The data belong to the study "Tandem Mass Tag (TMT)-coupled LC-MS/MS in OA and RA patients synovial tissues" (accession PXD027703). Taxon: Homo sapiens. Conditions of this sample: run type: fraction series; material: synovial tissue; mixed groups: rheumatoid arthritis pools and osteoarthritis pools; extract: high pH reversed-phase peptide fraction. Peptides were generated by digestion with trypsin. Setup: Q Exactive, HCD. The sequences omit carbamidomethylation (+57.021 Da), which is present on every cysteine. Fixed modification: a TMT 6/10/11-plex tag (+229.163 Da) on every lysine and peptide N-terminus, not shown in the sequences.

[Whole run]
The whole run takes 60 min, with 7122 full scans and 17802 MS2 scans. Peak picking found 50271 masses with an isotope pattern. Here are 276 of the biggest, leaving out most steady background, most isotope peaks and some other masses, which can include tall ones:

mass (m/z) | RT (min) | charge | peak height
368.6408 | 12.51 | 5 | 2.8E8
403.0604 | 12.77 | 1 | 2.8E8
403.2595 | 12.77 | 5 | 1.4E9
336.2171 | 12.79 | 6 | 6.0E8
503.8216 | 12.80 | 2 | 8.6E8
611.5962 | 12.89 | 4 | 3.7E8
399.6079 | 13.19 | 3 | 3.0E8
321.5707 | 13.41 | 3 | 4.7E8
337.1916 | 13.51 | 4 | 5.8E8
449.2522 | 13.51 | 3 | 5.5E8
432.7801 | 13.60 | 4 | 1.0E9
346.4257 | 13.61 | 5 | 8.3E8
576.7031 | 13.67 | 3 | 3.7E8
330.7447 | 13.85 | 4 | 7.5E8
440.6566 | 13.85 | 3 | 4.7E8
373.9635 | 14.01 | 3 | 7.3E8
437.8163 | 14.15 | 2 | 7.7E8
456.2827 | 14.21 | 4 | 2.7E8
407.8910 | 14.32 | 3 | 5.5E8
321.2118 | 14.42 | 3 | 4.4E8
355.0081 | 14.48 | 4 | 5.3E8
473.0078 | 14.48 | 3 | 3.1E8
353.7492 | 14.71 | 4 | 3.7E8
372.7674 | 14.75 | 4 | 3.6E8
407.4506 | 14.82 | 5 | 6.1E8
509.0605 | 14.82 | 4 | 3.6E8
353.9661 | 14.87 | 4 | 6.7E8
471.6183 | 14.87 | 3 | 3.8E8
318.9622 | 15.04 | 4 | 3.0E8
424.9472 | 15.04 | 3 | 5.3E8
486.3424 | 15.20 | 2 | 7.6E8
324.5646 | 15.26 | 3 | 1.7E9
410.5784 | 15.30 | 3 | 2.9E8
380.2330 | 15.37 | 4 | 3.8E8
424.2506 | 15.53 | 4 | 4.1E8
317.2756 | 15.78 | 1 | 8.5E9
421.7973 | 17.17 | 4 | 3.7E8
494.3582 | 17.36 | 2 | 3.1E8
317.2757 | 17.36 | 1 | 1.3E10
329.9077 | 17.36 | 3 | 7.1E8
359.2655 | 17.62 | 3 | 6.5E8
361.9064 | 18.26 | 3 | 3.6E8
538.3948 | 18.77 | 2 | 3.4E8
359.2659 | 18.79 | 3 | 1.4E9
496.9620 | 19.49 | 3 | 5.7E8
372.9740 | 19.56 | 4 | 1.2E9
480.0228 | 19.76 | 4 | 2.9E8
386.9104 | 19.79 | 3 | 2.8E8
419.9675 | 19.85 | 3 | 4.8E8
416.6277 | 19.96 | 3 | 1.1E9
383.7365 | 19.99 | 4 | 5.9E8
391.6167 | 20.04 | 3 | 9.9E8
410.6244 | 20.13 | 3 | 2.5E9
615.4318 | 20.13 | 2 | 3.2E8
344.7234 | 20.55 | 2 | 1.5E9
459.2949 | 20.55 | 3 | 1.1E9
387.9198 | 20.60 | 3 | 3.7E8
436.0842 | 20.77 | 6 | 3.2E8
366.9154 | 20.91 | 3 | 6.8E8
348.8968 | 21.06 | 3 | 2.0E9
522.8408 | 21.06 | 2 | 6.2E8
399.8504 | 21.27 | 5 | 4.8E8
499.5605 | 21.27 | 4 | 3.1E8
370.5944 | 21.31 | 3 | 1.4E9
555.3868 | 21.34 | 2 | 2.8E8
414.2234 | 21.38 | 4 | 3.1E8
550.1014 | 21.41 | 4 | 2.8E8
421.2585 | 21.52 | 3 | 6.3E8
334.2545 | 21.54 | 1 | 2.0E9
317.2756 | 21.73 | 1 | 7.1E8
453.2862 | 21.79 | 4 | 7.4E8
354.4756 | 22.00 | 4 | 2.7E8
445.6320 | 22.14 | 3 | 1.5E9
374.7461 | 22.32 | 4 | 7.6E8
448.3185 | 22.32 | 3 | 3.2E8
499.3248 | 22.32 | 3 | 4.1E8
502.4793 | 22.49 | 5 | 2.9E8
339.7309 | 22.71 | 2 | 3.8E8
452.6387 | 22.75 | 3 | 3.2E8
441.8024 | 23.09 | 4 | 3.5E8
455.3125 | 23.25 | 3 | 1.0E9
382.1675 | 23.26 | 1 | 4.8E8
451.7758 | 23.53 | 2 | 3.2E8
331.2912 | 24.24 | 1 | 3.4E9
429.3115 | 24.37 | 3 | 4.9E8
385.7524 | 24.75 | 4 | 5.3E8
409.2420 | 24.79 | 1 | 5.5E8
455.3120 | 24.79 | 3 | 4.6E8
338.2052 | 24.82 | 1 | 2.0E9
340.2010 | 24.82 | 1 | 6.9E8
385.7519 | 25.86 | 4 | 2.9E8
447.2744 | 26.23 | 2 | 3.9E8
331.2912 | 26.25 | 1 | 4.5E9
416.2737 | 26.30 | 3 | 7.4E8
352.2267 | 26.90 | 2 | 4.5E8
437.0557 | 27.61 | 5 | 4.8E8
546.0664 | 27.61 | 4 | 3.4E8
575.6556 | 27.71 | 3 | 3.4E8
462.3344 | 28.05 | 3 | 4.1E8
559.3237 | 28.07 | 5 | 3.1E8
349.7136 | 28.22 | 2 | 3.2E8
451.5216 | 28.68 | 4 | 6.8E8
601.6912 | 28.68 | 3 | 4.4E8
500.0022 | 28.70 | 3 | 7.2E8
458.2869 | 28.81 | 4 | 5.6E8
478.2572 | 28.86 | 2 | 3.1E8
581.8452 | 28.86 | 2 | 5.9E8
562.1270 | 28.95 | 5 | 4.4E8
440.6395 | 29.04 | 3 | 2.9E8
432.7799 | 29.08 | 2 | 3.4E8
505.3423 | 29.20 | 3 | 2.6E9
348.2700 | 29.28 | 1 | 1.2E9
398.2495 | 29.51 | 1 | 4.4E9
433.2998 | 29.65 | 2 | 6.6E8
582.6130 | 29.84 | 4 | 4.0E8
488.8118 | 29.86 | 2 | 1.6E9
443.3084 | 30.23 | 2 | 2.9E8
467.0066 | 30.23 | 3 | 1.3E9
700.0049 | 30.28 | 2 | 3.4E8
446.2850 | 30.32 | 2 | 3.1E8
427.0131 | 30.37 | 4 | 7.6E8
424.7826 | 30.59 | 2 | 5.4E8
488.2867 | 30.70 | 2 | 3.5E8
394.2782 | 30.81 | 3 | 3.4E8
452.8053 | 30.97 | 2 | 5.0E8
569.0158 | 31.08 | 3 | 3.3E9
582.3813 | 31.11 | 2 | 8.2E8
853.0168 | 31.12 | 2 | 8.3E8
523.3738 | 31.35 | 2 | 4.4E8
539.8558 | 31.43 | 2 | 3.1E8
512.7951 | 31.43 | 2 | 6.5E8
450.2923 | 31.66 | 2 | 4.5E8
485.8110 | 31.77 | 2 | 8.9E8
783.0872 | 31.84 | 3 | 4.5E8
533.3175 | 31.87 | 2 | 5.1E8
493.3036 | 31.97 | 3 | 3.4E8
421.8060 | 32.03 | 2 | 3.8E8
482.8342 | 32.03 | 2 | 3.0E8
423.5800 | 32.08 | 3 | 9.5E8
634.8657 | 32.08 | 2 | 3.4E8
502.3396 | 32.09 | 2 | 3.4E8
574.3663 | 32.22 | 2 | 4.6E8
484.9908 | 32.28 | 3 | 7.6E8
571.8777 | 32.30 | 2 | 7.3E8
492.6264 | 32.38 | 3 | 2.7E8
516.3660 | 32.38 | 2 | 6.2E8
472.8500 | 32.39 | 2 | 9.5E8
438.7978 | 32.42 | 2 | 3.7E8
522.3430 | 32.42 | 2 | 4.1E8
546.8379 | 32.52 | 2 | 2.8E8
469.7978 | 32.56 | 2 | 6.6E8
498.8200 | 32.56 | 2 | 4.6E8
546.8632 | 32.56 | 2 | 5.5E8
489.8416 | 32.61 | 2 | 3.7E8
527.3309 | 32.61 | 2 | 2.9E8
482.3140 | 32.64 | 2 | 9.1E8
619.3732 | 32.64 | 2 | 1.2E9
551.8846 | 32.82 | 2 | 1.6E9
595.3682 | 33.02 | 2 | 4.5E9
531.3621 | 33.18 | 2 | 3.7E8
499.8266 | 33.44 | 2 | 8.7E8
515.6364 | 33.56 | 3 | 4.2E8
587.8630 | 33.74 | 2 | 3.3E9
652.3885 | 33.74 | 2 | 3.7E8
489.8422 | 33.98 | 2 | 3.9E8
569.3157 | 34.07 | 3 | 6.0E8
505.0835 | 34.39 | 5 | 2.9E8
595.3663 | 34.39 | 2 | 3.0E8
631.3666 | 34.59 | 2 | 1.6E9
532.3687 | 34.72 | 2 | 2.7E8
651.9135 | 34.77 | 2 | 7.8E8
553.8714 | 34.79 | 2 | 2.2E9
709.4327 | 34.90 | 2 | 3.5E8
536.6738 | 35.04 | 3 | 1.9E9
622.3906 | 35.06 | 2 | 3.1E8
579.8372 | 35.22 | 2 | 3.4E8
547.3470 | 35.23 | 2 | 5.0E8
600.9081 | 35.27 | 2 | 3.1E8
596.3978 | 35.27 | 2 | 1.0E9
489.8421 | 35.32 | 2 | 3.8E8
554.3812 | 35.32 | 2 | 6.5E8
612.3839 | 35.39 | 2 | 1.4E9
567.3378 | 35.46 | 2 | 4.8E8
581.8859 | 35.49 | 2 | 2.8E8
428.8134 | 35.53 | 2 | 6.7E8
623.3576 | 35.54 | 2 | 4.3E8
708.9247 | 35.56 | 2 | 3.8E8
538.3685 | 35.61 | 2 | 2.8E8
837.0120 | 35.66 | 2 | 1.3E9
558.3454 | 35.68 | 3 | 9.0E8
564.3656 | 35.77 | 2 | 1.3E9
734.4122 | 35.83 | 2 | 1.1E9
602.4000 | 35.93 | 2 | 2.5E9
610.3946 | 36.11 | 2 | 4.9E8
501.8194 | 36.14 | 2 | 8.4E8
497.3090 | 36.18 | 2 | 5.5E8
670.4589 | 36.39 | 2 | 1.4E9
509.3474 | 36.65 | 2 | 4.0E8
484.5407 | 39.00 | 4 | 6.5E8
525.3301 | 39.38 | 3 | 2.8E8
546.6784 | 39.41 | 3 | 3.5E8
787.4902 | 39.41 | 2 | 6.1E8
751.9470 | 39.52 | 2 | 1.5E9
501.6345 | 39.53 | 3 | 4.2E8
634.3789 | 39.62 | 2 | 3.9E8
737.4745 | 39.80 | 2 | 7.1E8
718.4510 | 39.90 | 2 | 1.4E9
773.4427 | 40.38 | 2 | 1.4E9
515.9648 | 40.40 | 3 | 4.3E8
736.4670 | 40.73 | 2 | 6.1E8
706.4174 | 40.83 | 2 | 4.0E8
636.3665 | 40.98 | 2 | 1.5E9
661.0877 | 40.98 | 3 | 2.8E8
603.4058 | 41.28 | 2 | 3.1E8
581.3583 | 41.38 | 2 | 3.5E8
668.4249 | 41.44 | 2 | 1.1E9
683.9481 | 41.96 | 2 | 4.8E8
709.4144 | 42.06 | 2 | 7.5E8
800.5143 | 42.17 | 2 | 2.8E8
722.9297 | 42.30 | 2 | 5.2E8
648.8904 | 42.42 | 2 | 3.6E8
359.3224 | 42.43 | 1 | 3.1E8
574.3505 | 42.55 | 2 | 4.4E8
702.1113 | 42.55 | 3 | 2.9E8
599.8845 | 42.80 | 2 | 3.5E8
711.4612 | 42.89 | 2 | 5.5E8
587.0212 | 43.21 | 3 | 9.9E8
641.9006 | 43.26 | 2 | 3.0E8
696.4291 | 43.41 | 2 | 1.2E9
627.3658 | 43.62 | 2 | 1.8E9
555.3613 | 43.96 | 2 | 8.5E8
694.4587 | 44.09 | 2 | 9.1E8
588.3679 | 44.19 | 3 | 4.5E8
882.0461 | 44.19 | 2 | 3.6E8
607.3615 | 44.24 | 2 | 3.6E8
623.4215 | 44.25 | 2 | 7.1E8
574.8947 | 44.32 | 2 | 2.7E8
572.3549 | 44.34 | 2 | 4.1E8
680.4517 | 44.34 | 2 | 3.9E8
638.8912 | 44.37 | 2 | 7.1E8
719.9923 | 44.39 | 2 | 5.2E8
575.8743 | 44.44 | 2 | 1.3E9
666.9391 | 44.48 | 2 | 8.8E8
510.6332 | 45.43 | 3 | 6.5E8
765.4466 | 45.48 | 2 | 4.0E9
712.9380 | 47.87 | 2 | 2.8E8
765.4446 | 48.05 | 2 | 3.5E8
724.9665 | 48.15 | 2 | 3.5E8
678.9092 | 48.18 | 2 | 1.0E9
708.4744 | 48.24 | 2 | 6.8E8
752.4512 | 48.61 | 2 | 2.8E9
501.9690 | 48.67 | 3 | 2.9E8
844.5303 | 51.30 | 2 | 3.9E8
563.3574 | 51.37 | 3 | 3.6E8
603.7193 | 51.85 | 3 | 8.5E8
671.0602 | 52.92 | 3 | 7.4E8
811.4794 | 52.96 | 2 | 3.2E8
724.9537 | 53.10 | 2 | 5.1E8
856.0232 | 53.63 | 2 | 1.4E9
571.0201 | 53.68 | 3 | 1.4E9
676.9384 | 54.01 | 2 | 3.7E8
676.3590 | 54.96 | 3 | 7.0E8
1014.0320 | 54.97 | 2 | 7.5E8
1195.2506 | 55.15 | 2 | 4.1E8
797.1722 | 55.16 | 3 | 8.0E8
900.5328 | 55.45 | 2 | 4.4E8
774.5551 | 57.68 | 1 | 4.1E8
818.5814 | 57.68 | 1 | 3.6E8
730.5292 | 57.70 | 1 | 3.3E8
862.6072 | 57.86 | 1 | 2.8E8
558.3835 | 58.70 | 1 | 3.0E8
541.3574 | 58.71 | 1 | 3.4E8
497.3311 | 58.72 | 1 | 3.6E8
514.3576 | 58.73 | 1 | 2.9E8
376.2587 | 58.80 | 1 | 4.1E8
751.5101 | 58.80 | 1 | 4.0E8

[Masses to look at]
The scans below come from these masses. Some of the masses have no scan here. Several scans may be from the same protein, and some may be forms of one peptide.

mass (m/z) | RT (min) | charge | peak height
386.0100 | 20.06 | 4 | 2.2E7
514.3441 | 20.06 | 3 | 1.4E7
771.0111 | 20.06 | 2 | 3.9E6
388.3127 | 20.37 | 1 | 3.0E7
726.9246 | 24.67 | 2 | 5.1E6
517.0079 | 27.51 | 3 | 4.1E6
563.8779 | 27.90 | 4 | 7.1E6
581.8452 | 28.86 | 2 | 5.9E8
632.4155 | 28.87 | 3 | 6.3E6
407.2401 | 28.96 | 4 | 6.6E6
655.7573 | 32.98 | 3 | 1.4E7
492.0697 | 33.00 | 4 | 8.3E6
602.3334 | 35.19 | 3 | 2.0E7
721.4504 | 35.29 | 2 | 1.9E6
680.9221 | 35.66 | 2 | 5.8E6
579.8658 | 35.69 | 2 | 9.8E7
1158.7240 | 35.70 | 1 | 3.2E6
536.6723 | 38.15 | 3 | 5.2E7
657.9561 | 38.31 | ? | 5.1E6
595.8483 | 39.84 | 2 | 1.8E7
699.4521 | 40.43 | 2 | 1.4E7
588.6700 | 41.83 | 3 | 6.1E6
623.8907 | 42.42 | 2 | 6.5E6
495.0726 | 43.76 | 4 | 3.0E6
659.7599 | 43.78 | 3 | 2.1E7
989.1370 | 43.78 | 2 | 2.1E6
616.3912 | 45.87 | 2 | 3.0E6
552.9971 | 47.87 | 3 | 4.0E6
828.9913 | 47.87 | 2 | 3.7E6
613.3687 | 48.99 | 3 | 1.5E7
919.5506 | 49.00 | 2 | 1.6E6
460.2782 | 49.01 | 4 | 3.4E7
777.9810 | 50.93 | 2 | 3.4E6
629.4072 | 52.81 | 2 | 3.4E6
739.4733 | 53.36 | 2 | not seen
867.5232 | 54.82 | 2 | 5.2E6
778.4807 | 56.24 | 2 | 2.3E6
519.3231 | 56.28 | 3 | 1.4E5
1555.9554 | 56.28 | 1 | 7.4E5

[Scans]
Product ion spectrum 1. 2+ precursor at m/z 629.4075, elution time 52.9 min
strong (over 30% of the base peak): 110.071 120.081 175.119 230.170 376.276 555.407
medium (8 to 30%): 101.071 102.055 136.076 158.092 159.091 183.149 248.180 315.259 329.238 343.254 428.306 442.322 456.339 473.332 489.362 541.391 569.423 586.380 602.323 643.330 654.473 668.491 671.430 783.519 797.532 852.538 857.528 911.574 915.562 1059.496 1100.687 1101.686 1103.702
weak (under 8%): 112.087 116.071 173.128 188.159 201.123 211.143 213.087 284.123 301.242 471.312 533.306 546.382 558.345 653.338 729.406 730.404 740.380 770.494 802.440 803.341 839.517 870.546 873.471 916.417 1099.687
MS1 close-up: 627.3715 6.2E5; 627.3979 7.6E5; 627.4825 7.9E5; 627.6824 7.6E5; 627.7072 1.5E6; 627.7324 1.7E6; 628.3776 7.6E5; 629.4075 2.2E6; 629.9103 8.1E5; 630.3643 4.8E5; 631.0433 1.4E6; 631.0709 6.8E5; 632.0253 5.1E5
Ion assignments:
m/z 175.12: y1
m/z 915.56: y8
m/z 343.25: b1
m/z 471.31: b2
m/z 558.35: b3
m/z 671.43: b4
m/z 770.49: b5
m/z 857.53: b6
m/z 158.09: y1-NH3
m/z 839.52: b6-H2O
m/z 315.26: a1
m/z 101.07: immonium Q
m/z 112.09: immonium R-NH3
m/z 230.17: tag ion
First choice: IQSLVSILR
Assignment confidence: 0.90
Could also be: none in contention

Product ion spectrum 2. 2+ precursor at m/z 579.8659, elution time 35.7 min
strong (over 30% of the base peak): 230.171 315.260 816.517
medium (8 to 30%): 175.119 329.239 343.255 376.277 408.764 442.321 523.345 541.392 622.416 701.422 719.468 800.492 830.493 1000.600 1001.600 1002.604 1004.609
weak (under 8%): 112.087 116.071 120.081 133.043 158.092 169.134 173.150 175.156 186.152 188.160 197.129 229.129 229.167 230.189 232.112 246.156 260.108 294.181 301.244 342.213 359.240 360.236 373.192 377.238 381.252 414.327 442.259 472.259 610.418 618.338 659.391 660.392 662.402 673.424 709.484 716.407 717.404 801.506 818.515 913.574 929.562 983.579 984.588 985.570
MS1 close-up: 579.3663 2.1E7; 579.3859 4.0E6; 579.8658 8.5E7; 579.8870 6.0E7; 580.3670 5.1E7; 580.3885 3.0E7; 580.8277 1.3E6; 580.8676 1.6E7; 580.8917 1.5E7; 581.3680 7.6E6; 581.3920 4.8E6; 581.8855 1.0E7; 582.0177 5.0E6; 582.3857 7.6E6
Ion assignments:
m/z 175.12: y1
m/z 246.16: y2
m/z 359.24: y3
m/z 618.34: y5
m/z 717.40: y6
m/z 830.49: y7
m/z 329.24: b1
m/z 442.32: b2
m/z 541.39: b3
m/z 701.42: b4
m/z 800.49: b5
m/z 913.57: b6
m/z 158.09: y1-NH3
m/z 229.13: y2-NH3
m/z 342.21: y3-NH3
m/z 301.24: a1
m/z 414.33: a2
m/z 673.42: a4
m/z 373.19: internal LVC
m/z 472.26: internal LVCV
m/z 112.09: immonium R-NH3
m/z 133.04: immonium C(cam)
m/z 230.17: tag ion
First choice: VLVCVLAR
Assignment confidence: 0.99
Could also be: none in contention

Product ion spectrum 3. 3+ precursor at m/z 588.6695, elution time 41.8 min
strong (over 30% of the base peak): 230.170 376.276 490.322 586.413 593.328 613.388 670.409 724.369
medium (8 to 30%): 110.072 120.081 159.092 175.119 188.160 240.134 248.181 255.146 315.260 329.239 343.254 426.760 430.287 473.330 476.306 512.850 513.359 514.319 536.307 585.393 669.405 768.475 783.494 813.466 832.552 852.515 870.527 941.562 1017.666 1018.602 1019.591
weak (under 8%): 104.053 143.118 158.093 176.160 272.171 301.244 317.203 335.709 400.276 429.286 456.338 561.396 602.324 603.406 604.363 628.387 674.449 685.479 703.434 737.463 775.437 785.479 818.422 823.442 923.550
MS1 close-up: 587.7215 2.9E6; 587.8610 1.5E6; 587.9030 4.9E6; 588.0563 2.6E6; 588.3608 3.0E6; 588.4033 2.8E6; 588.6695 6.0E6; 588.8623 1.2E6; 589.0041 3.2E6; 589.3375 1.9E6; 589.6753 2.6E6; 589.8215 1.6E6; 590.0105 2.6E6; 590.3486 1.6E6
Ion assignments:
m/z 376.28: y1
m/z 536.31: y2
m/z 593.33: y3
m/z 724.37: y4
m/z 823.44: y5
m/z 400.28: b2
m/z 514.32: b4
m/z 613.39: b5
m/z 670.41: b6
m/z 783.49: b7
m/z 870.53: b8
m/z 941.56: b9
m/z 852.52: b8-H2O
m/z 923.55: b9-H2O
m/z 585.39: a5
m/z 104.05: immonium M
m/z 230.17: tag ion
First choice: GLGGVGLSAVMGCK
Assignment confidence: 0.99
Could also be: none in contention

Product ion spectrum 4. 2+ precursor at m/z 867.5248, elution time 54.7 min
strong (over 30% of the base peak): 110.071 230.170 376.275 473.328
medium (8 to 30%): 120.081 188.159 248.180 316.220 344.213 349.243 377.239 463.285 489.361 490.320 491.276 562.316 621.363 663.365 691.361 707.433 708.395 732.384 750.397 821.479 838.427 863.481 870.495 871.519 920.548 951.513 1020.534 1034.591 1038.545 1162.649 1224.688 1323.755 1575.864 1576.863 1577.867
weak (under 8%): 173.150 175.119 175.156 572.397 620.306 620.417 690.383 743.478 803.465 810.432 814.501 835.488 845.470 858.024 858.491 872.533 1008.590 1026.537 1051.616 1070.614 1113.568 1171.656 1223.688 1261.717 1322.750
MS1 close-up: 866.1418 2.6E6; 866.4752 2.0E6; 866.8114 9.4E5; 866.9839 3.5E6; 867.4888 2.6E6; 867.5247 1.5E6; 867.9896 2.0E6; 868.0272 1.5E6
Ion assignments:
m/z 376.28: y1
m/z 473.33: y2
m/z 572.40: y3
m/z 814.50: y5
m/z 377.24: b1
m/z 490.32: b2
m/z 621.36: b3
m/z 708.40: b4
m/z 821.48: b5
m/z 920.55: b6
m/z 1034.59: b7
m/z 1162.65: b8
m/z 1261.72: b9
m/z 690.38: b4-H2O
m/z 803.47: b5-H2O
m/z 349.24: a1
m/z 120.08: immonium F
m/z 230.17: tag ion
First choice: FLMSLVNQVPK
Assignment confidence: 0.99
Could also be: none in contention
Apparently also in the isolation window: NFATSLYSMIK (2+), giving y2 489.36, b3 562.32, b4 663.37, y4 707.43, b5 750.40, b6 863.48, y5 870.50, y7 1070.61, y8 1171.66

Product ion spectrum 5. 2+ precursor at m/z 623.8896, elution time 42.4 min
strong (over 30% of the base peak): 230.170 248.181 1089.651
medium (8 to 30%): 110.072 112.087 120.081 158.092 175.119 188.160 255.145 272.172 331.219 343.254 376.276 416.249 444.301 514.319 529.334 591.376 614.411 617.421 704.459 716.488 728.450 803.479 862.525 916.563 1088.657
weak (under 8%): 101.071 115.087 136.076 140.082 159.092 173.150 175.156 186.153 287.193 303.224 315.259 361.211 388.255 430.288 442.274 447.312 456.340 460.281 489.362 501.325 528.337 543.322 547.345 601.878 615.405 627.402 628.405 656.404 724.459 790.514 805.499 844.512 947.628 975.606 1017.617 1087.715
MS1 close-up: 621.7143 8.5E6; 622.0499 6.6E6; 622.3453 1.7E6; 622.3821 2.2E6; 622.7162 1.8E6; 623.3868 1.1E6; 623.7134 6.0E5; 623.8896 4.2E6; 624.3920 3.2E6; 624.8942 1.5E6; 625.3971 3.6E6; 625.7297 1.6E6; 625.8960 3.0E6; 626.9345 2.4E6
Ion assignments:
m/z 175.12: y1
m/z 272.17: y2
m/z 442.27: y4
m/z 543.32: y5
m/z 656.40: y6
m/z 803.48: y7
m/z 916.56: y8
m/z 331.22: b1
m/z 444.30: b2
m/z 591.38: b3
m/z 704.46: b4
m/z 805.50: b5
m/z 862.53: b6
m/z 975.61: b7
m/z 158.09: y1-NH3
m/z 255.15: y2-NH3
m/z 844.51: b6-H2O
m/z 303.22: a1
m/z 112.09: immonium R-NH3
m/z 120.08: immonium F
m/z 230.17: tag ion
First choice: TLFITGLPR
Assignment confidence: 0.99
Could also be: none in contention

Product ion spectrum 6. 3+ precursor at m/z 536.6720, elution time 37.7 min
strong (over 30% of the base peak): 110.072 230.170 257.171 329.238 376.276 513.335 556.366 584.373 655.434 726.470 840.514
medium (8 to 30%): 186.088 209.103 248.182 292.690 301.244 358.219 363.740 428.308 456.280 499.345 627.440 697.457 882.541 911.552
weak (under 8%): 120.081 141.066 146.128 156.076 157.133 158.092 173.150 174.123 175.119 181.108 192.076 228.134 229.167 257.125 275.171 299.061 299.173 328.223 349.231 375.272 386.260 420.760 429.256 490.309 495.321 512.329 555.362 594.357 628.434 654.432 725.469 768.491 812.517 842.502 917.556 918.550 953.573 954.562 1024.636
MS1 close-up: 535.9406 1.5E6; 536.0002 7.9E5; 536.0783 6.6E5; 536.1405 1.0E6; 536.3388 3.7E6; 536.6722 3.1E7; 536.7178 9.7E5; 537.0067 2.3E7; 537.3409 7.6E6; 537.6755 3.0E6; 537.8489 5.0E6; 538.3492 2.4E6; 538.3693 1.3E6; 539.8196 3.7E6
Ion assignments:
m/z 376.28: y1
m/z 513.34: y2
m/z 257.17: y2^2
m/z 584.37: y3
m/z 292.69: y3^2
m/z 697.46: y4
m/z 349.23: y4^2
m/z 768.49: y5
m/z 882.54: y6
m/z 953.57: y7
m/z 329.24: b1
m/z 428.31: b2
m/z 499.35: b3
m/z 556.37: b4
m/z 655.43: b5
m/z 726.47: b6
m/z 840.51: b7
m/z 911.55: b8
m/z 1024.64: b9
m/z 495.32: y2-H2O
m/z 301.24: a1
m/z 627.44: a5
m/z 812.52: a7
m/z 158.09: internal AN-CO
m/z 181.11: internal AH-CO
m/z 186.09: internal AN
m/z 209.10: internal AH
m/z 228.13: internal VAG
m/z 257.13: internal ANA
m/z 299.17: internal NAL
m/z 110.07: immonium H
m/z 230.17: tag ion
First choice: VVAGVANALAHK
Assignment confidence: 0.99
Could also be: none in contention

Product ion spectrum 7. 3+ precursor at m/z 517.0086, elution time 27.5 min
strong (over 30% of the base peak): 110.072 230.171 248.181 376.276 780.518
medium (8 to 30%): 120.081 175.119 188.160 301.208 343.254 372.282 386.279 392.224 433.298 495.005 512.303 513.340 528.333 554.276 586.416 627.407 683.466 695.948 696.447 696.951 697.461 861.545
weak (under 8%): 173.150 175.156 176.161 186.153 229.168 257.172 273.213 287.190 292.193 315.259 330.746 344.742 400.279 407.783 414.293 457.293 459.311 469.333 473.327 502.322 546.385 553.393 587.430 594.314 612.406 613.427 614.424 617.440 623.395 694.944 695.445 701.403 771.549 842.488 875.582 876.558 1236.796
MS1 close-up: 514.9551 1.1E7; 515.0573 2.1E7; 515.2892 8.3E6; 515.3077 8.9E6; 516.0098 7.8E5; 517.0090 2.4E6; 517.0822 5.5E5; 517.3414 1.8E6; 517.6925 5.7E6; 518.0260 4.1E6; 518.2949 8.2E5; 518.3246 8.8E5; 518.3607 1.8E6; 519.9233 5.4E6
Ion assignments:
m/z 376.28: y1
m/z 433.30: y2
m/z 546.39: y3
m/z 861.55: y6
m/z 344.74: b2^2
m/z 502.32: b5^2
m/z 120.08: immonium F
m/z 230.17: tag ion
First choice: TKPAFIGK
Assignment confidence: 0.90
Could also be: none in contention
Apparently also in the isolation window: ALKPPPIK (3+), giving b2 414.29, y3 586.42, y4 683.47, b3 771.55, y5 780.52

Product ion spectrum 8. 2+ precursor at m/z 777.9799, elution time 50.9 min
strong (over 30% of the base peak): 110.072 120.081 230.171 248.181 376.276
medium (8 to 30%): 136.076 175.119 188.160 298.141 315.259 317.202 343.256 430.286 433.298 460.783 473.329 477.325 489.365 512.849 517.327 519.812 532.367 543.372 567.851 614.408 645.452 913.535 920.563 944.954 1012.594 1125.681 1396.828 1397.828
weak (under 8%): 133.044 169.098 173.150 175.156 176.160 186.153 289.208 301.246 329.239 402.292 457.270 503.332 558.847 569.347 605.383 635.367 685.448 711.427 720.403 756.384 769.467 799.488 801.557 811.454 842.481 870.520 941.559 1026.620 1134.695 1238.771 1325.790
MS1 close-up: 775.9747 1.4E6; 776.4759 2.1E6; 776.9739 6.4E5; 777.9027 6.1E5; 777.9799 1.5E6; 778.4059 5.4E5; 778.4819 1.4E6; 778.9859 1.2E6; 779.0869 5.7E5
Ion assignments:
m/z 175.12: y1
m/z 870.52: y8
m/z 941.56: y9
m/z 1012.59: y10
m/z 1125.68: y11
m/z 1238.77: y12
m/z 317.20: b1
m/z 430.29: b2
m/z 543.37: b3
m/z 614.41: b4
m/z 685.45: b5
m/z 799.49: b6
m/z 913.54: b7
m/z 1026.62: b8
m/z 289.21: a1
m/z 402.29: a2
m/z 769.47: precursor-NH3^2
m/z 230.17: tag ion
First choice: SLLAANNLLAGLR
Assignment confidence: 0.99
Could also be: none in contention

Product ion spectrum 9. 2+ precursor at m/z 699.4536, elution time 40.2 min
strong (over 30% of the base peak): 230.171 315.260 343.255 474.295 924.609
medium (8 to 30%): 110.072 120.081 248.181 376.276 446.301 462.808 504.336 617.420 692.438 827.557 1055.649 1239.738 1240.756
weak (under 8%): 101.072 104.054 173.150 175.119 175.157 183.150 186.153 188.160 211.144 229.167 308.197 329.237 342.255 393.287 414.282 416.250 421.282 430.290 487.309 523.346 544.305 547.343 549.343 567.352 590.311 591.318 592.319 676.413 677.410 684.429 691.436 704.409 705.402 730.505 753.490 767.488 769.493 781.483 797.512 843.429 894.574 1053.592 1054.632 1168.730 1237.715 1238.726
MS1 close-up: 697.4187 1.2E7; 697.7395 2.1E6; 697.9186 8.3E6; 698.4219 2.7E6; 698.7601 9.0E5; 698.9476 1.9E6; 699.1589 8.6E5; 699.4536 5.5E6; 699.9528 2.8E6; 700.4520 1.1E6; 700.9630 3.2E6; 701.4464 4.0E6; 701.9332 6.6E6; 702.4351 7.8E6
Ion assignments:
m/z 376.28: y1
m/z 504.34: y2
m/z 617.42: y3
m/z 730.51: y4
m/z 827.56: y5
m/z 414.28: y5^2
m/z 924.61: y6
m/z 462.81: y6^2
m/z 1055.65: y7
m/z 343.26: b1
m/z 474.30: b2
m/z 781.48: b5
m/z 894.57: b6
m/z 487.31: y2-NH3
m/z 315.26: a1
m/z 446.30: a2
m/z 753.49: a5
m/z 183.15: internal PL-CO
m/z 211.14: internal PL
m/z 308.20: internal PPL
m/z 421.28: internal PPLI
m/z 549.34: internal PPLIQ
m/z 101.07: immonium Q
m/z 104.05: immonium M
m/z 230.17: tag ion
First choice: LMPPLIQK
Assignment confidence: 0.99
Could also be: none in contention

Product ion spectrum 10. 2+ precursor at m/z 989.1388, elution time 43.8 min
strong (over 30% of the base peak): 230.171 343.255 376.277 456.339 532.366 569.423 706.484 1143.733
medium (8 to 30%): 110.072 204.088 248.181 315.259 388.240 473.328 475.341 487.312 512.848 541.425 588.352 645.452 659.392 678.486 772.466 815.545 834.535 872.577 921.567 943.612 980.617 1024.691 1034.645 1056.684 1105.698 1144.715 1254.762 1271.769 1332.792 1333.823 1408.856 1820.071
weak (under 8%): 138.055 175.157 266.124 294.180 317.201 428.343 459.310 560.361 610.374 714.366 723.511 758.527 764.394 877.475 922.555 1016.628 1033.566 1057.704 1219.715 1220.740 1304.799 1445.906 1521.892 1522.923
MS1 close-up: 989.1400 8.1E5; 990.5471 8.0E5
Ion assignments:
m/z 376.28: y1
m/z 475.34: y2
m/z 532.37: y3
m/z 645.45: y4
m/z 758.53: y5
m/z 815.55: y6
m/z 872.58: y7
m/z 943.61: y8
m/z 1056.68: y9
m/z 1143.73: y10
m/z 1271.77: y11
m/z 1408.86: y12
m/z 343.26: b1
m/z 456.34: b2
m/z 569.42: b3
m/z 706.48: b4
m/z 834.54: b5
m/z 921.57: b6
m/z 1034.65: b7
m/z 1105.70: b8
m/z 610.37: b10^2
m/z 1445.91: b12
m/z 1254.76: y11-NH3
m/z 1016.63: b7-H2O
m/z 1144.72: b9-H2O
m/z 315.26: a1
m/z 428.34: a2
m/z 541.43: a3
m/z 678.49: a4
m/z 980.62: precursor-NH3^2
m/z 266.12: internal HQ
m/z 110.07: immonium H
m/z 230.17: tag ion
First choice: LLIHQSLAGGIIGVK
Assignment confidence: 0.99
Could also be: none in contention

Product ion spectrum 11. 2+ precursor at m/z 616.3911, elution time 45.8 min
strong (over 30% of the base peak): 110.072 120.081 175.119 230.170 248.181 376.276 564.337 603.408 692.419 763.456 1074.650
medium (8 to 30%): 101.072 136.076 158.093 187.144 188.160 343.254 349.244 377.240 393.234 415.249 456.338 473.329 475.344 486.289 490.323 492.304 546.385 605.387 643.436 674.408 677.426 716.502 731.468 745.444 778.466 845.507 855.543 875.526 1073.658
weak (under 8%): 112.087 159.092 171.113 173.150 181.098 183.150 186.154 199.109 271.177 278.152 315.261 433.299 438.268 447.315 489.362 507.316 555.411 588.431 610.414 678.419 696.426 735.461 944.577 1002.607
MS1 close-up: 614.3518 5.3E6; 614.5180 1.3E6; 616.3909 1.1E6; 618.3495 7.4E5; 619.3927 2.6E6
Ion assignments:
m/z 175.12: y1
m/z 855.54: y7
m/z 377.24: b1
m/z 490.32: b2
m/z 603.41: b3
m/z 731.47: b4
m/z 845.51: b5
m/z 944.58: b6
m/z 158.09: y1-NH3
m/z 271.18: y2-NH3
m/z 349.24: a1
m/z 101.07: immonium Q
m/z 112.09: immonium R-NH3
m/z 120.08: immonium F
m/z 230.17: tag ion
First choice: FLIQNVLR
Assignment confidence: 0.99
Could also be: none in contention

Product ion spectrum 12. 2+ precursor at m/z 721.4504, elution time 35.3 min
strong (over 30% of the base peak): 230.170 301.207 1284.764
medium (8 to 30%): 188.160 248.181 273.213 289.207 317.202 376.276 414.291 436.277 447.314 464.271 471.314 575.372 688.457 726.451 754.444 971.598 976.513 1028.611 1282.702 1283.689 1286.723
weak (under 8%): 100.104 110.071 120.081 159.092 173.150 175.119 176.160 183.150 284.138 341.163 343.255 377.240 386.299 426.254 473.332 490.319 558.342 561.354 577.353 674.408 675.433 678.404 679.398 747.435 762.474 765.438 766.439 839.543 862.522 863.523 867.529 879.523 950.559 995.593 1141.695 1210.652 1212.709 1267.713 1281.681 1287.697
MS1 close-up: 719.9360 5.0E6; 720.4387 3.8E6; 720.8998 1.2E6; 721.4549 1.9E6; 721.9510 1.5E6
Ion assignments:
m/z 376.28: y1
m/z 447.31: y2
m/z 575.37: y3
m/z 688.46: y4
m/z 971.60: y6
m/z 1028.61: y7
m/z 1141.70: y8
m/z 301.21: b1
m/z 414.29: b2
m/z 471.31: b3
m/z 754.44: b5
m/z 867.53: b6
m/z 995.59: b7
m/z 558.34: y3-NH3
m/z 273.21: a1
m/z 386.30: a2
m/z 726.45: a5
m/z 341.16: internal GPW
m/z 159.09: immonium W
m/z 230.17: tag ion
First choice: AIGPWIQAK
Assignment confidence: 0.99
Could also be: none in contention

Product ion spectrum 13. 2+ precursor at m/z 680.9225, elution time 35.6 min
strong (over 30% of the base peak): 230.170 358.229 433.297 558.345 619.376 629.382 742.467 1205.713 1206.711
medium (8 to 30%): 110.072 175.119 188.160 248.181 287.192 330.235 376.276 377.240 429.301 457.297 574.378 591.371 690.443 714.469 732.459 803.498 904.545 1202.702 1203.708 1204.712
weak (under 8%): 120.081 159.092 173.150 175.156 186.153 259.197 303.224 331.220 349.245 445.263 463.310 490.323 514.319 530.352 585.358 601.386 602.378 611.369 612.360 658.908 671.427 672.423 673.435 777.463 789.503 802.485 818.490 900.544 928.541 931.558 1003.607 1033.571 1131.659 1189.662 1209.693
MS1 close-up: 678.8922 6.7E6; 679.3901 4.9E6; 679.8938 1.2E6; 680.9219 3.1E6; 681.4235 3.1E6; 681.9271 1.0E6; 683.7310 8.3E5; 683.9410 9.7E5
Ion assignments: no assignments
First choice: no peptide assigned

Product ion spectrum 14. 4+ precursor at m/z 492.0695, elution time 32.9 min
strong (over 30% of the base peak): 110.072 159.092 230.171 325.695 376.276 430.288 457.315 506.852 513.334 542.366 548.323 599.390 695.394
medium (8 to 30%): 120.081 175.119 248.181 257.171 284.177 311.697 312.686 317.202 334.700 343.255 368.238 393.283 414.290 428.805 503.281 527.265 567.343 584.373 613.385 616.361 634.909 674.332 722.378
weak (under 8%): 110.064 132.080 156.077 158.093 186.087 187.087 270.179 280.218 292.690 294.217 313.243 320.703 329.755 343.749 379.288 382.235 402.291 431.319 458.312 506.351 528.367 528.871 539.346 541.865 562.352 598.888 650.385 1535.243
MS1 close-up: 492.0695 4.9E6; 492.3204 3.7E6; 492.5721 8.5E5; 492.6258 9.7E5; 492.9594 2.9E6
Relative to scan 6, the neutral mass is about 357.25 Da heavier. Recurring here: that scan's y1, y2, y2^2, y3 and y3^2.
Ion assignments:
m/z 376.28: y1
m/z 513.33: y2
m/z 257.17: y2^2
m/z 584.37: y3
m/z 292.69: y3^2
m/z 294.22: b1^2
m/z 343.75: b2^2
m/z 393.28: b3^2
m/z 428.81: b4^2
m/z 457.32: b5^2
m/z 506.85: b6^2
m/z 542.37: b7^2
m/z 599.39: b8^2
m/z 634.91: b9^2
m/z 567.34: y3-NH3
m/z 284.18: y3-NH3^2
m/z 158.09: internal AN-CO
m/z 186.09: internal AN
m/z 270.18: internal VVA
m/z 110.07: immonium H
m/z 230.17: tag ion
First choice: KVVAGVANALAHK
Assignment confidence: 0.99
Could also be: none in contention

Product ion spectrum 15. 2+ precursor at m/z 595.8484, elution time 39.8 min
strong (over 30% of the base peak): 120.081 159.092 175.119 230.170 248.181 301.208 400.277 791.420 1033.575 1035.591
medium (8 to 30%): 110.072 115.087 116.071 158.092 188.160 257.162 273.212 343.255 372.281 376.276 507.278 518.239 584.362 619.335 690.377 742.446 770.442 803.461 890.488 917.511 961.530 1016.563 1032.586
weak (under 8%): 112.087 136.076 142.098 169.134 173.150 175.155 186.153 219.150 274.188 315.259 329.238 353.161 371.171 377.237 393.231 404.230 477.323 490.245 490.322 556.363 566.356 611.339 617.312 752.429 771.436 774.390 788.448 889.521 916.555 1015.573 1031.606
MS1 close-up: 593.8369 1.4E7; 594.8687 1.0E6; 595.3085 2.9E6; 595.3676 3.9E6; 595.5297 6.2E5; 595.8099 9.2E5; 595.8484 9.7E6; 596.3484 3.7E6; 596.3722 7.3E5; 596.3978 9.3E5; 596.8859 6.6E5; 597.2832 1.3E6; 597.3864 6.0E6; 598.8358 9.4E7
Ion assignments:
m/z 175.12: y1
m/z 274.19: y2
m/z 791.42: y6
m/z 890.49: y7
m/z 301.21: b1
m/z 400.28: b2
m/z 584.36: b4
m/z 770.44: b5
m/z 917.51: b6
m/z 158.09: y1-NH3
m/z 257.16: y2-NH3
m/z 404.23: y3-NH3
m/z 774.39: y6-NH3
m/z 566.36: b4-H2O
m/z 752.43: b5-H2O
m/z 273.21: a1
m/z 372.28: a2
m/z 556.36: a4
m/z 742.45: a5
m/z 889.52: a6
m/z 353.16: internal PSW-H2O
m/z 371.17: internal PSW
m/z 518.24: internal PSWF
m/z 617.31: internal PSWFV
m/z 112.09: immonium R-NH3
m/z 120.08: immonium F
m/z 159.09: immonium W
m/z 230.17: tag ion
First choice: AVPSWFVR
Assignment confidence: 0.99
Could also be: none in contention

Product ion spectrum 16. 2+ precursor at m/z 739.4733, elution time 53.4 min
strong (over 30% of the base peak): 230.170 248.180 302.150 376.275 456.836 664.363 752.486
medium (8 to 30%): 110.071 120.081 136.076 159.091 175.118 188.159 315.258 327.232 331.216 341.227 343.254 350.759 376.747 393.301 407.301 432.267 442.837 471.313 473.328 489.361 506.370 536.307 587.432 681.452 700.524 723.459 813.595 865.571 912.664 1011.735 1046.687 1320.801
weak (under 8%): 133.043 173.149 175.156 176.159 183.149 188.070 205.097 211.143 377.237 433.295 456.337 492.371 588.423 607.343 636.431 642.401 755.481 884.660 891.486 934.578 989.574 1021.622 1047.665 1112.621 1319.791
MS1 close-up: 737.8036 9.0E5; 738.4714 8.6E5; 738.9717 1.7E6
Ion assignments:
m/z 376.28: y1
m/z 489.36: y2
m/z 636.43: y3
m/z 723.46: y4
m/z 1046.69: y7
m/z 331.22: b1
m/z 432.27: b2
m/z 642.40: b4
m/z 755.48: b5
m/z 989.57: b7
m/z 120.08: immonium F
m/z 230.17: tag ion
First choice: TTPLLSFLK
Assignment confidence: 0.99
Could also be: none in contention

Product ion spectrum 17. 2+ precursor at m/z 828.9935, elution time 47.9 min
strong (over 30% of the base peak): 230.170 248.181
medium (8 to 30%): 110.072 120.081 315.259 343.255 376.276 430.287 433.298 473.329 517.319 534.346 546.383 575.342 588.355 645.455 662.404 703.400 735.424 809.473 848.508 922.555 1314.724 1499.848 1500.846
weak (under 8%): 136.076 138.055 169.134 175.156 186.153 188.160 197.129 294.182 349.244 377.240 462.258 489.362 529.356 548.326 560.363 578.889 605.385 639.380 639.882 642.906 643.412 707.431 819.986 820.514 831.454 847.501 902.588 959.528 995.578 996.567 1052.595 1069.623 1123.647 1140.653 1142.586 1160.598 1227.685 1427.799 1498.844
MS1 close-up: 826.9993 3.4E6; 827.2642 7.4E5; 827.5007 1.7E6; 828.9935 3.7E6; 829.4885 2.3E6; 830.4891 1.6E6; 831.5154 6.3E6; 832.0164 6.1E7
Ion assignments:
m/z 376.28: y1
m/z 433.30: y2
m/z 534.35: y3
m/z 605.39: y4
m/z 662.40: y5
m/z 809.47: y6
m/z 922.56: y7
m/z 1069.62: y8
m/z 1140.65: y9
m/z 1227.69: y10
m/z 1314.72: y11
m/z 343.26: b1
m/z 430.29: b2
m/z 517.32: b3
m/z 588.36: b4
m/z 735.42: b5
m/z 848.51: b6
m/z 995.58: b7
m/z 1052.60: b8
m/z 315.26: a1
m/z 560.36: a4
m/z 707.43: a5
m/z 820.51: a6
m/z 819.99: precursor-H2O^2
m/z 120.08: immonium F
m/z 230.17: tag ion
First choice: ISSAFLFGATGK
Assignment confidence: 0.99
Could also be: none in contention

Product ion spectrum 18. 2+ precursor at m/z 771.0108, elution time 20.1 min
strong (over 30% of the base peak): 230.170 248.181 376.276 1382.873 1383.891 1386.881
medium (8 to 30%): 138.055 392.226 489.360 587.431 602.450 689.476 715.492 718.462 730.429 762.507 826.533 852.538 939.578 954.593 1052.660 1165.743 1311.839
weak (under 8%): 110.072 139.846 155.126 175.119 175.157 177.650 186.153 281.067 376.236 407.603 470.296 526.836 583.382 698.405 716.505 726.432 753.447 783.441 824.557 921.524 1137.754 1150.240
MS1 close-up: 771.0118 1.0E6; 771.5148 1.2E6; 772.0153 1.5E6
Ion assignments:
m/z 376.28: y1
m/z 489.36: y2
m/z 602.45: y3
m/z 689.48: y4
m/z 826.53: y5
m/z 954.59: y6
m/z 587.43: b1
m/z 715.49: b2
m/z 852.54: b3
m/z 939.58: b4
m/z 470.30: b4^2
m/z 1052.66: b5
m/z 526.84: b5^2
m/z 1165.74: b6
m/z 583.38: b6^2
m/z 824.56: a3
m/z 1137.75: a6
m/z 762.51: precursor-NH3^2
m/z 110.07: immonium H
m/z 230.17: tag ion
First choice: KQHSLLK
Assignment confidence: 0.99
Could also be: none in contention

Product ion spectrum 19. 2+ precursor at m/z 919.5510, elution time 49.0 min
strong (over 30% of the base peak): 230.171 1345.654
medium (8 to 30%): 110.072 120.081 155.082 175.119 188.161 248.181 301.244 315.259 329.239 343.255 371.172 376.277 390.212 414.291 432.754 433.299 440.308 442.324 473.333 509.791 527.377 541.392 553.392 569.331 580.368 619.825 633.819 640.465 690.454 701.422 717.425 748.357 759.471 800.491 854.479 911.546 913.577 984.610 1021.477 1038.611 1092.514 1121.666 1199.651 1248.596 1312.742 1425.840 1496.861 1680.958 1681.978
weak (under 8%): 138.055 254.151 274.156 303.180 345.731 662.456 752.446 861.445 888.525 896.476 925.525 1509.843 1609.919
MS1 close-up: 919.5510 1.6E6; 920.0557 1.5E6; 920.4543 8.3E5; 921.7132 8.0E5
Ion assignments:
m/z 376.28: y1
m/z 433.30: y2
m/z 580.37: y3
m/z 717.43: y4
m/z 854.48: y5
m/z 925.53: y6
m/z 1038.61: y7
m/z 569.33: y8^2
m/z 1509.84: y11
m/z 329.24: b1
m/z 442.32: b2
m/z 541.39: b3
m/z 701.42: b4
m/z 800.49: b5
m/z 913.58: b6
m/z 984.61: b7
m/z 1121.67: b8
m/z 301.24: a1
m/z 110.07: immonium H
m/z 120.08: immonium F
m/z 230.17: tag ion
First choice: VLVCVLAHHFGK
Assignment confidence: 0.99
Could also be: none in contention

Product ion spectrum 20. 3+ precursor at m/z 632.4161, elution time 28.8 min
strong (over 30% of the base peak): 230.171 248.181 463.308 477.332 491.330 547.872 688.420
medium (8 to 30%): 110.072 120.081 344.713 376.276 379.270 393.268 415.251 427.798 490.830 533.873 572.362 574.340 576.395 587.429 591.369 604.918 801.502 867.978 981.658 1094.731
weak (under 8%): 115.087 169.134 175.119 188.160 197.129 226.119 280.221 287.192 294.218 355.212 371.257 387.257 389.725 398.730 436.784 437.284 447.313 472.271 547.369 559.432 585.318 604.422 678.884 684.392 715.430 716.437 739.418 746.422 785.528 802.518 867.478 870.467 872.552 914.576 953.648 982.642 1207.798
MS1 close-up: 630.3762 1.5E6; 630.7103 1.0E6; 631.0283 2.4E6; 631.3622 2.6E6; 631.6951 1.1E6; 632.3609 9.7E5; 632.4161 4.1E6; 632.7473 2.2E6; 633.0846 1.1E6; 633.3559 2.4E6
Ion assignments:
m/z 376.28: y1
m/z 463.31: y2
m/z 591.37: y3
m/z 688.42: y4
m/z 344.71: y4^2
m/z 801.50: y5
m/z 587.43: b1
m/z 294.22: b1^2
m/z 785.53: b3
m/z 393.27: b3^2
m/z 981.66: b5
m/z 491.33: b5^2
m/z 1094.73: b6
m/z 547.87: b6^2
m/z 574.34: y3-NH3
m/z 559.43: a1
m/z 169.13: internal PV-CO
m/z 197.13: internal PV
m/z 226.12: internal PQ
m/z 230.17: tag ion
First choice: KPTPVLLPQSK
Assignment confidence: 0.99
Could also be: none in contention

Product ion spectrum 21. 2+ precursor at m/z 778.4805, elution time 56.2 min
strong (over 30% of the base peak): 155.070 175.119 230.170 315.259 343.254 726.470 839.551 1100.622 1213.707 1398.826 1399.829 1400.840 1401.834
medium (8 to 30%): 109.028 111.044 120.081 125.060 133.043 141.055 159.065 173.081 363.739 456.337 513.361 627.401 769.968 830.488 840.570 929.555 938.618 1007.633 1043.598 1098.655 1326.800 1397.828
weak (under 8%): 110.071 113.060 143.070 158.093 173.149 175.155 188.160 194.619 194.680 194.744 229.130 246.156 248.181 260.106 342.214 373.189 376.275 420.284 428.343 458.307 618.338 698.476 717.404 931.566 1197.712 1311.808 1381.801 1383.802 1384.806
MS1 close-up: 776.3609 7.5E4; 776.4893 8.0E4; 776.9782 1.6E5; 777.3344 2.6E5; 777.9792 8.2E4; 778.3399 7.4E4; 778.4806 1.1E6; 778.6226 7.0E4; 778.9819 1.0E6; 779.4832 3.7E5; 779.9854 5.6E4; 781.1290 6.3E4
Relative to scan 2, this peptide measures about 397.23 Da heavier. Recurring here: that scan's y1, y2, y5, y6 and y7. Moved by the same mass: scan 2's b1 to 726.47 (b5 here), b2 to 839.55 (b6 here), b3 to 938.62 (b7 here), b4 to 1098.66 (b8 here), b5 to 1197.71 (b9 here).
Ion assignments:
m/z 175.12: y1
m/z 246.16: y2
m/z 458.31: y4
m/z 618.34: y5
m/z 717.40: y6
m/z 830.49: y7
m/z 929.56: y8
m/z 1043.60: y9
m/z 1100.62: y10
m/z 1213.71: y11
m/z 343.25: b1
m/z 456.34: b2
m/z 513.36: b3
m/z 627.40: b4
m/z 726.47: b5
m/z 839.55: b6
m/z 938.62: b7
m/z 1098.66: b8
m/z 1197.71: b9
m/z 158.09: y1-NH3
m/z 229.13: y2-NH3
m/z 342.21: y3-NH3
m/z 315.26: a1
m/z 428.34: a2
m/z 698.48: a5
m/z 769.97: precursor-NH3^2
m/z 260.11: internal VC
m/z 373.19: internal LVC
m/z 133.04: immonium C(cam)
m/z 230.17: tag ion
First choice: LLGNVLVCVLAR
Assignment confidence: 0.99
Could also be: none in contention

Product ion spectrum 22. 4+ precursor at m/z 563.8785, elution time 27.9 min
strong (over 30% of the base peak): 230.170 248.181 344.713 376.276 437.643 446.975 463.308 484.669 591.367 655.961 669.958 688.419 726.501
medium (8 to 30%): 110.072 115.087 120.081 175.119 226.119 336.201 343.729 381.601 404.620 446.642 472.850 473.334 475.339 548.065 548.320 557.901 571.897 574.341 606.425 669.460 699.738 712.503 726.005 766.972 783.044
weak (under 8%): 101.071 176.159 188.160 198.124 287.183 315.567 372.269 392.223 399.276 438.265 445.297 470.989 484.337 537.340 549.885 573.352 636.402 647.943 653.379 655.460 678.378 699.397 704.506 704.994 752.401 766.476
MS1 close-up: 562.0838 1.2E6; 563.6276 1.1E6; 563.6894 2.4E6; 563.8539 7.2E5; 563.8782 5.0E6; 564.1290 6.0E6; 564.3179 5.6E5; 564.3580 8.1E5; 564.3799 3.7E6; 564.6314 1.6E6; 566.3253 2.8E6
Relative to scan 20, the neutral mass is about 357.26 Da heavier. Recurring here: that scan's y1, y2, y3, y4 and y4^2. Shifted by that mass, divided by the ion's charge: that scan's b1^2 to 472.85 (b2^2 here), b3^2 to 571.90 (b4^2 here), b5^2 to 669.96 (b6^2 here), b6^2 to 726.50 (b7^2 here).
Ion assignments:
m/z 376.28: y1
m/z 463.31: y2
m/z 591.37: y3
m/z 688.42: y4
m/z 344.71: y4^2
m/z 472.85: b2^2
m/z 315.57: b2^3
m/z 571.90: b4^2
m/z 381.60: b4^3
m/z 669.96: b6^2
m/z 446.98: b6^3
m/z 726.50: b7^2
m/z 484.67: b7^3
m/z 783.04: b8^2
m/z 445.30: y2-H2O
m/z 573.35: y3-H2O
m/z 574.34: y3-NH3
m/z 287.18: y3-H2O^2
m/z 336.20: y4-NH3^2
m/z 198.12: internal PQ-CO
m/z 226.12: internal PQ
m/z 101.07: immonium Q
m/z 230.17: tag ion
First choice: KKPTPVLLPQSK
Assignment confidence: 0.99
Could also be: none in contention

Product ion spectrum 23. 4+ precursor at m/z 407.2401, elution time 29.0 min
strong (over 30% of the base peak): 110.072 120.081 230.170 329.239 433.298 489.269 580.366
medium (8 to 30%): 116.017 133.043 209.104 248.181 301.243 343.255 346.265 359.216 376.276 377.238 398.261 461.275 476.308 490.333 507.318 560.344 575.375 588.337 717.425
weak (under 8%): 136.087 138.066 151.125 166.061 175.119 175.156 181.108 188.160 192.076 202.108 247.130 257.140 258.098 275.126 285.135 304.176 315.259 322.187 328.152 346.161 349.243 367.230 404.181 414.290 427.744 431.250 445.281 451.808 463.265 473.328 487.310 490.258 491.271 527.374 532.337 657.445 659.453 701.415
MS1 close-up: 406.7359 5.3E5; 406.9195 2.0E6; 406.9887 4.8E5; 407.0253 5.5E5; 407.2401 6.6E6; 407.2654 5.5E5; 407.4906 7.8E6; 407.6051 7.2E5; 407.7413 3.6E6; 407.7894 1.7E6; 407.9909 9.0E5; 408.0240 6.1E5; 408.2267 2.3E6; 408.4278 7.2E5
Relative to scan 19, this peptide measures about 212.16 Da lighter. Recurring here: scan 19's b1, y1, y2, y3 and y4. Shifted by that mass, divided by the ion's charge: that scan's b4 to 489.27 (b2 here), b5 to 588.34 (b3 here), b6 to 701.42 (b4 here), y8^2 to 463.27 (y6^2 here).
Ion assignments:
m/z 376.28: y1
m/z 433.30: y2
m/z 580.37: y3
m/z 717.43: y4
m/z 359.22: y4^2
m/z 427.74: y5^2
m/z 463.27: y6^2
m/z 329.24: b1
m/z 489.27: b2
m/z 588.34: b3
m/z 701.42: b4
m/z 301.24: a1
m/z 461.28: a2
m/z 560.34: a3
m/z 181.11: internal AH-CO
m/z 209.10: internal AH
m/z 247.13: internal HH-CO
m/z 257.14: internal HF-CO
m/z 275.13: internal HH
m/z 285.14: internal HF
m/z 322.19: internal LAH
m/z 346.16: internal AHH
m/z 110.07: immonium H
m/z 120.08: immonium F
m/z 133.04: immonium C(cam)
m/z 230.17: tag ion
First choice: VCVLAHHFGK
Assignment confidence: 0.99
Could also be: none in contention

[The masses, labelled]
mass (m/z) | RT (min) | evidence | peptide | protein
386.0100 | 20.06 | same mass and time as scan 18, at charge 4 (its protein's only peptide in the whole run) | KQHSLLK | RPS15 (rests on one peptide)
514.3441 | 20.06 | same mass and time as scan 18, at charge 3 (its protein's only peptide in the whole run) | KQHSLLK | RPS15 (rests on one peptide)
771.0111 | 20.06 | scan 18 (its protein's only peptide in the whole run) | KQHSLLK | RPS15 (rests on one peptide)
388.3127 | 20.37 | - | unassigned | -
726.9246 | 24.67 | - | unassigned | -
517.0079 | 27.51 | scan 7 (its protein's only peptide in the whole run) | TKPAFIGK | PTPRD (rests on one peptide)
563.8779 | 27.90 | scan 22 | KKPTPVLLPQSK | SEC63
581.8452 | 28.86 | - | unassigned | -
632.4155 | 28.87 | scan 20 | KPTPVLLPQSK | SEC63
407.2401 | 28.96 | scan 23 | VCVLAHHFGK | HBB (or a close relative)
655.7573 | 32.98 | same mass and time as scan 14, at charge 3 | KVVAGVANALAHK | HBB (or a close relative)
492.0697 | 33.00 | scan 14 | KVVAGVANALAHK | HBB (or a close relative)
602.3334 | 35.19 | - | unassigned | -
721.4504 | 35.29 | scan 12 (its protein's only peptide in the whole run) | AIGPWIQAK | ACTN3 (rests on one peptide)
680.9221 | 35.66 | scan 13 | unassigned | -
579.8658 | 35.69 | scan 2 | VLVCVLAR | HBD (or a close relative)
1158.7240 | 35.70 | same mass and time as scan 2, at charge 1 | VLVCVLAR | HBD (or a close relative)
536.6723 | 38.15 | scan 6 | VVAGVANALAHK | HBB (or a close relative)
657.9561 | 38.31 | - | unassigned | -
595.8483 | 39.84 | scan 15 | AVPSWFVR | IARS1
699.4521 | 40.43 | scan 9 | LMPPLIQK | TNPO1 (or a close relative)
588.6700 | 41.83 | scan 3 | GLGGVGLSAVMGCK | ADH1B (or a close relative)
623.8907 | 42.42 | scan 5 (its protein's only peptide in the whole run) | TLFITGLPR | TMEM63A (rests on one peptide)
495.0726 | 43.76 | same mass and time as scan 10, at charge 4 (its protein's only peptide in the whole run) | LLIHQSLAGGIIGVK | HNRNPK (rests on one peptide)
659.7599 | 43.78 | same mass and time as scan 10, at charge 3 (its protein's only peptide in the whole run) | LLIHQSLAGGIIGVK | HNRNPK (rests on one peptide)
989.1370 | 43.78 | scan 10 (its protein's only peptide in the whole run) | LLIHQSLAGGIIGVK | HNRNPK (rests on one peptide)
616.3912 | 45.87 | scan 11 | FLIQNVLR | IARS1
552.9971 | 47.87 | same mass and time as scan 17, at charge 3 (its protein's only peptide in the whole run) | ISSAFLFGATGK | AOC3 (rests on one peptide)
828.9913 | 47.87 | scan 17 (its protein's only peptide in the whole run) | ISSAFLFGATGK | AOC3 (rests on one peptide)
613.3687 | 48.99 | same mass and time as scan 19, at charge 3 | VLVCVLAHHFGK | HBB (or a close relative)
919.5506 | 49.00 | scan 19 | VLVCVLAHHFGK | HBB (or a close relative)
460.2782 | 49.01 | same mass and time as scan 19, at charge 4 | VLVCVLAHHFGK | HBB (or a close relative)
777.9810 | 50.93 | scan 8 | SLLAANNLLAGLR | GRHPR
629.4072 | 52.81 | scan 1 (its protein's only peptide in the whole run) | IQSLVSILR | CLCN6 (rests on one peptide)
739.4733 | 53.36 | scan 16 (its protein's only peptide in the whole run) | TTPLLSFLK | UPF3B (rests on one peptide)
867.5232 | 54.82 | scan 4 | FLMSLVNQVPK | EIF3F
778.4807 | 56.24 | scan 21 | LLGNVLVCVLAR | HBD (or a close relative)
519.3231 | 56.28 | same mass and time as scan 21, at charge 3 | LLGNVLVCVLAR | HBD (or a close relative)
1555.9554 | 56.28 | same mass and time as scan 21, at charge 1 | LLGNVLVCVLAR | HBD (or a close relative)

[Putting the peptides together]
- Scans 2 and 21: 2 peptides of Hemoglobin subunit delta (HBD, P02042). These scans cover residues 106-117 of its 147 residues.
- Scans 6, 14, 19 and 23: 4 peptides of Hemoglobin subunit beta (HBB, P68871). These scans cover residues 110-121 and 133-145 of its 147 residues. 2 of the peptides could also come from a close relative.
- Scans 11 and 15: 2 peptides of Isoleucine--tRNA ligase, cytoplasmic (IARS1, P41252). These scans cover residues 411-418 and 662-669 of its 1262 residues.
- Scans 20 and 22: 2 peptides of Translocation protein SEC63 homolog (SEC63, Q9UGP8). These scans cover residues 534-545 of its 760 residues.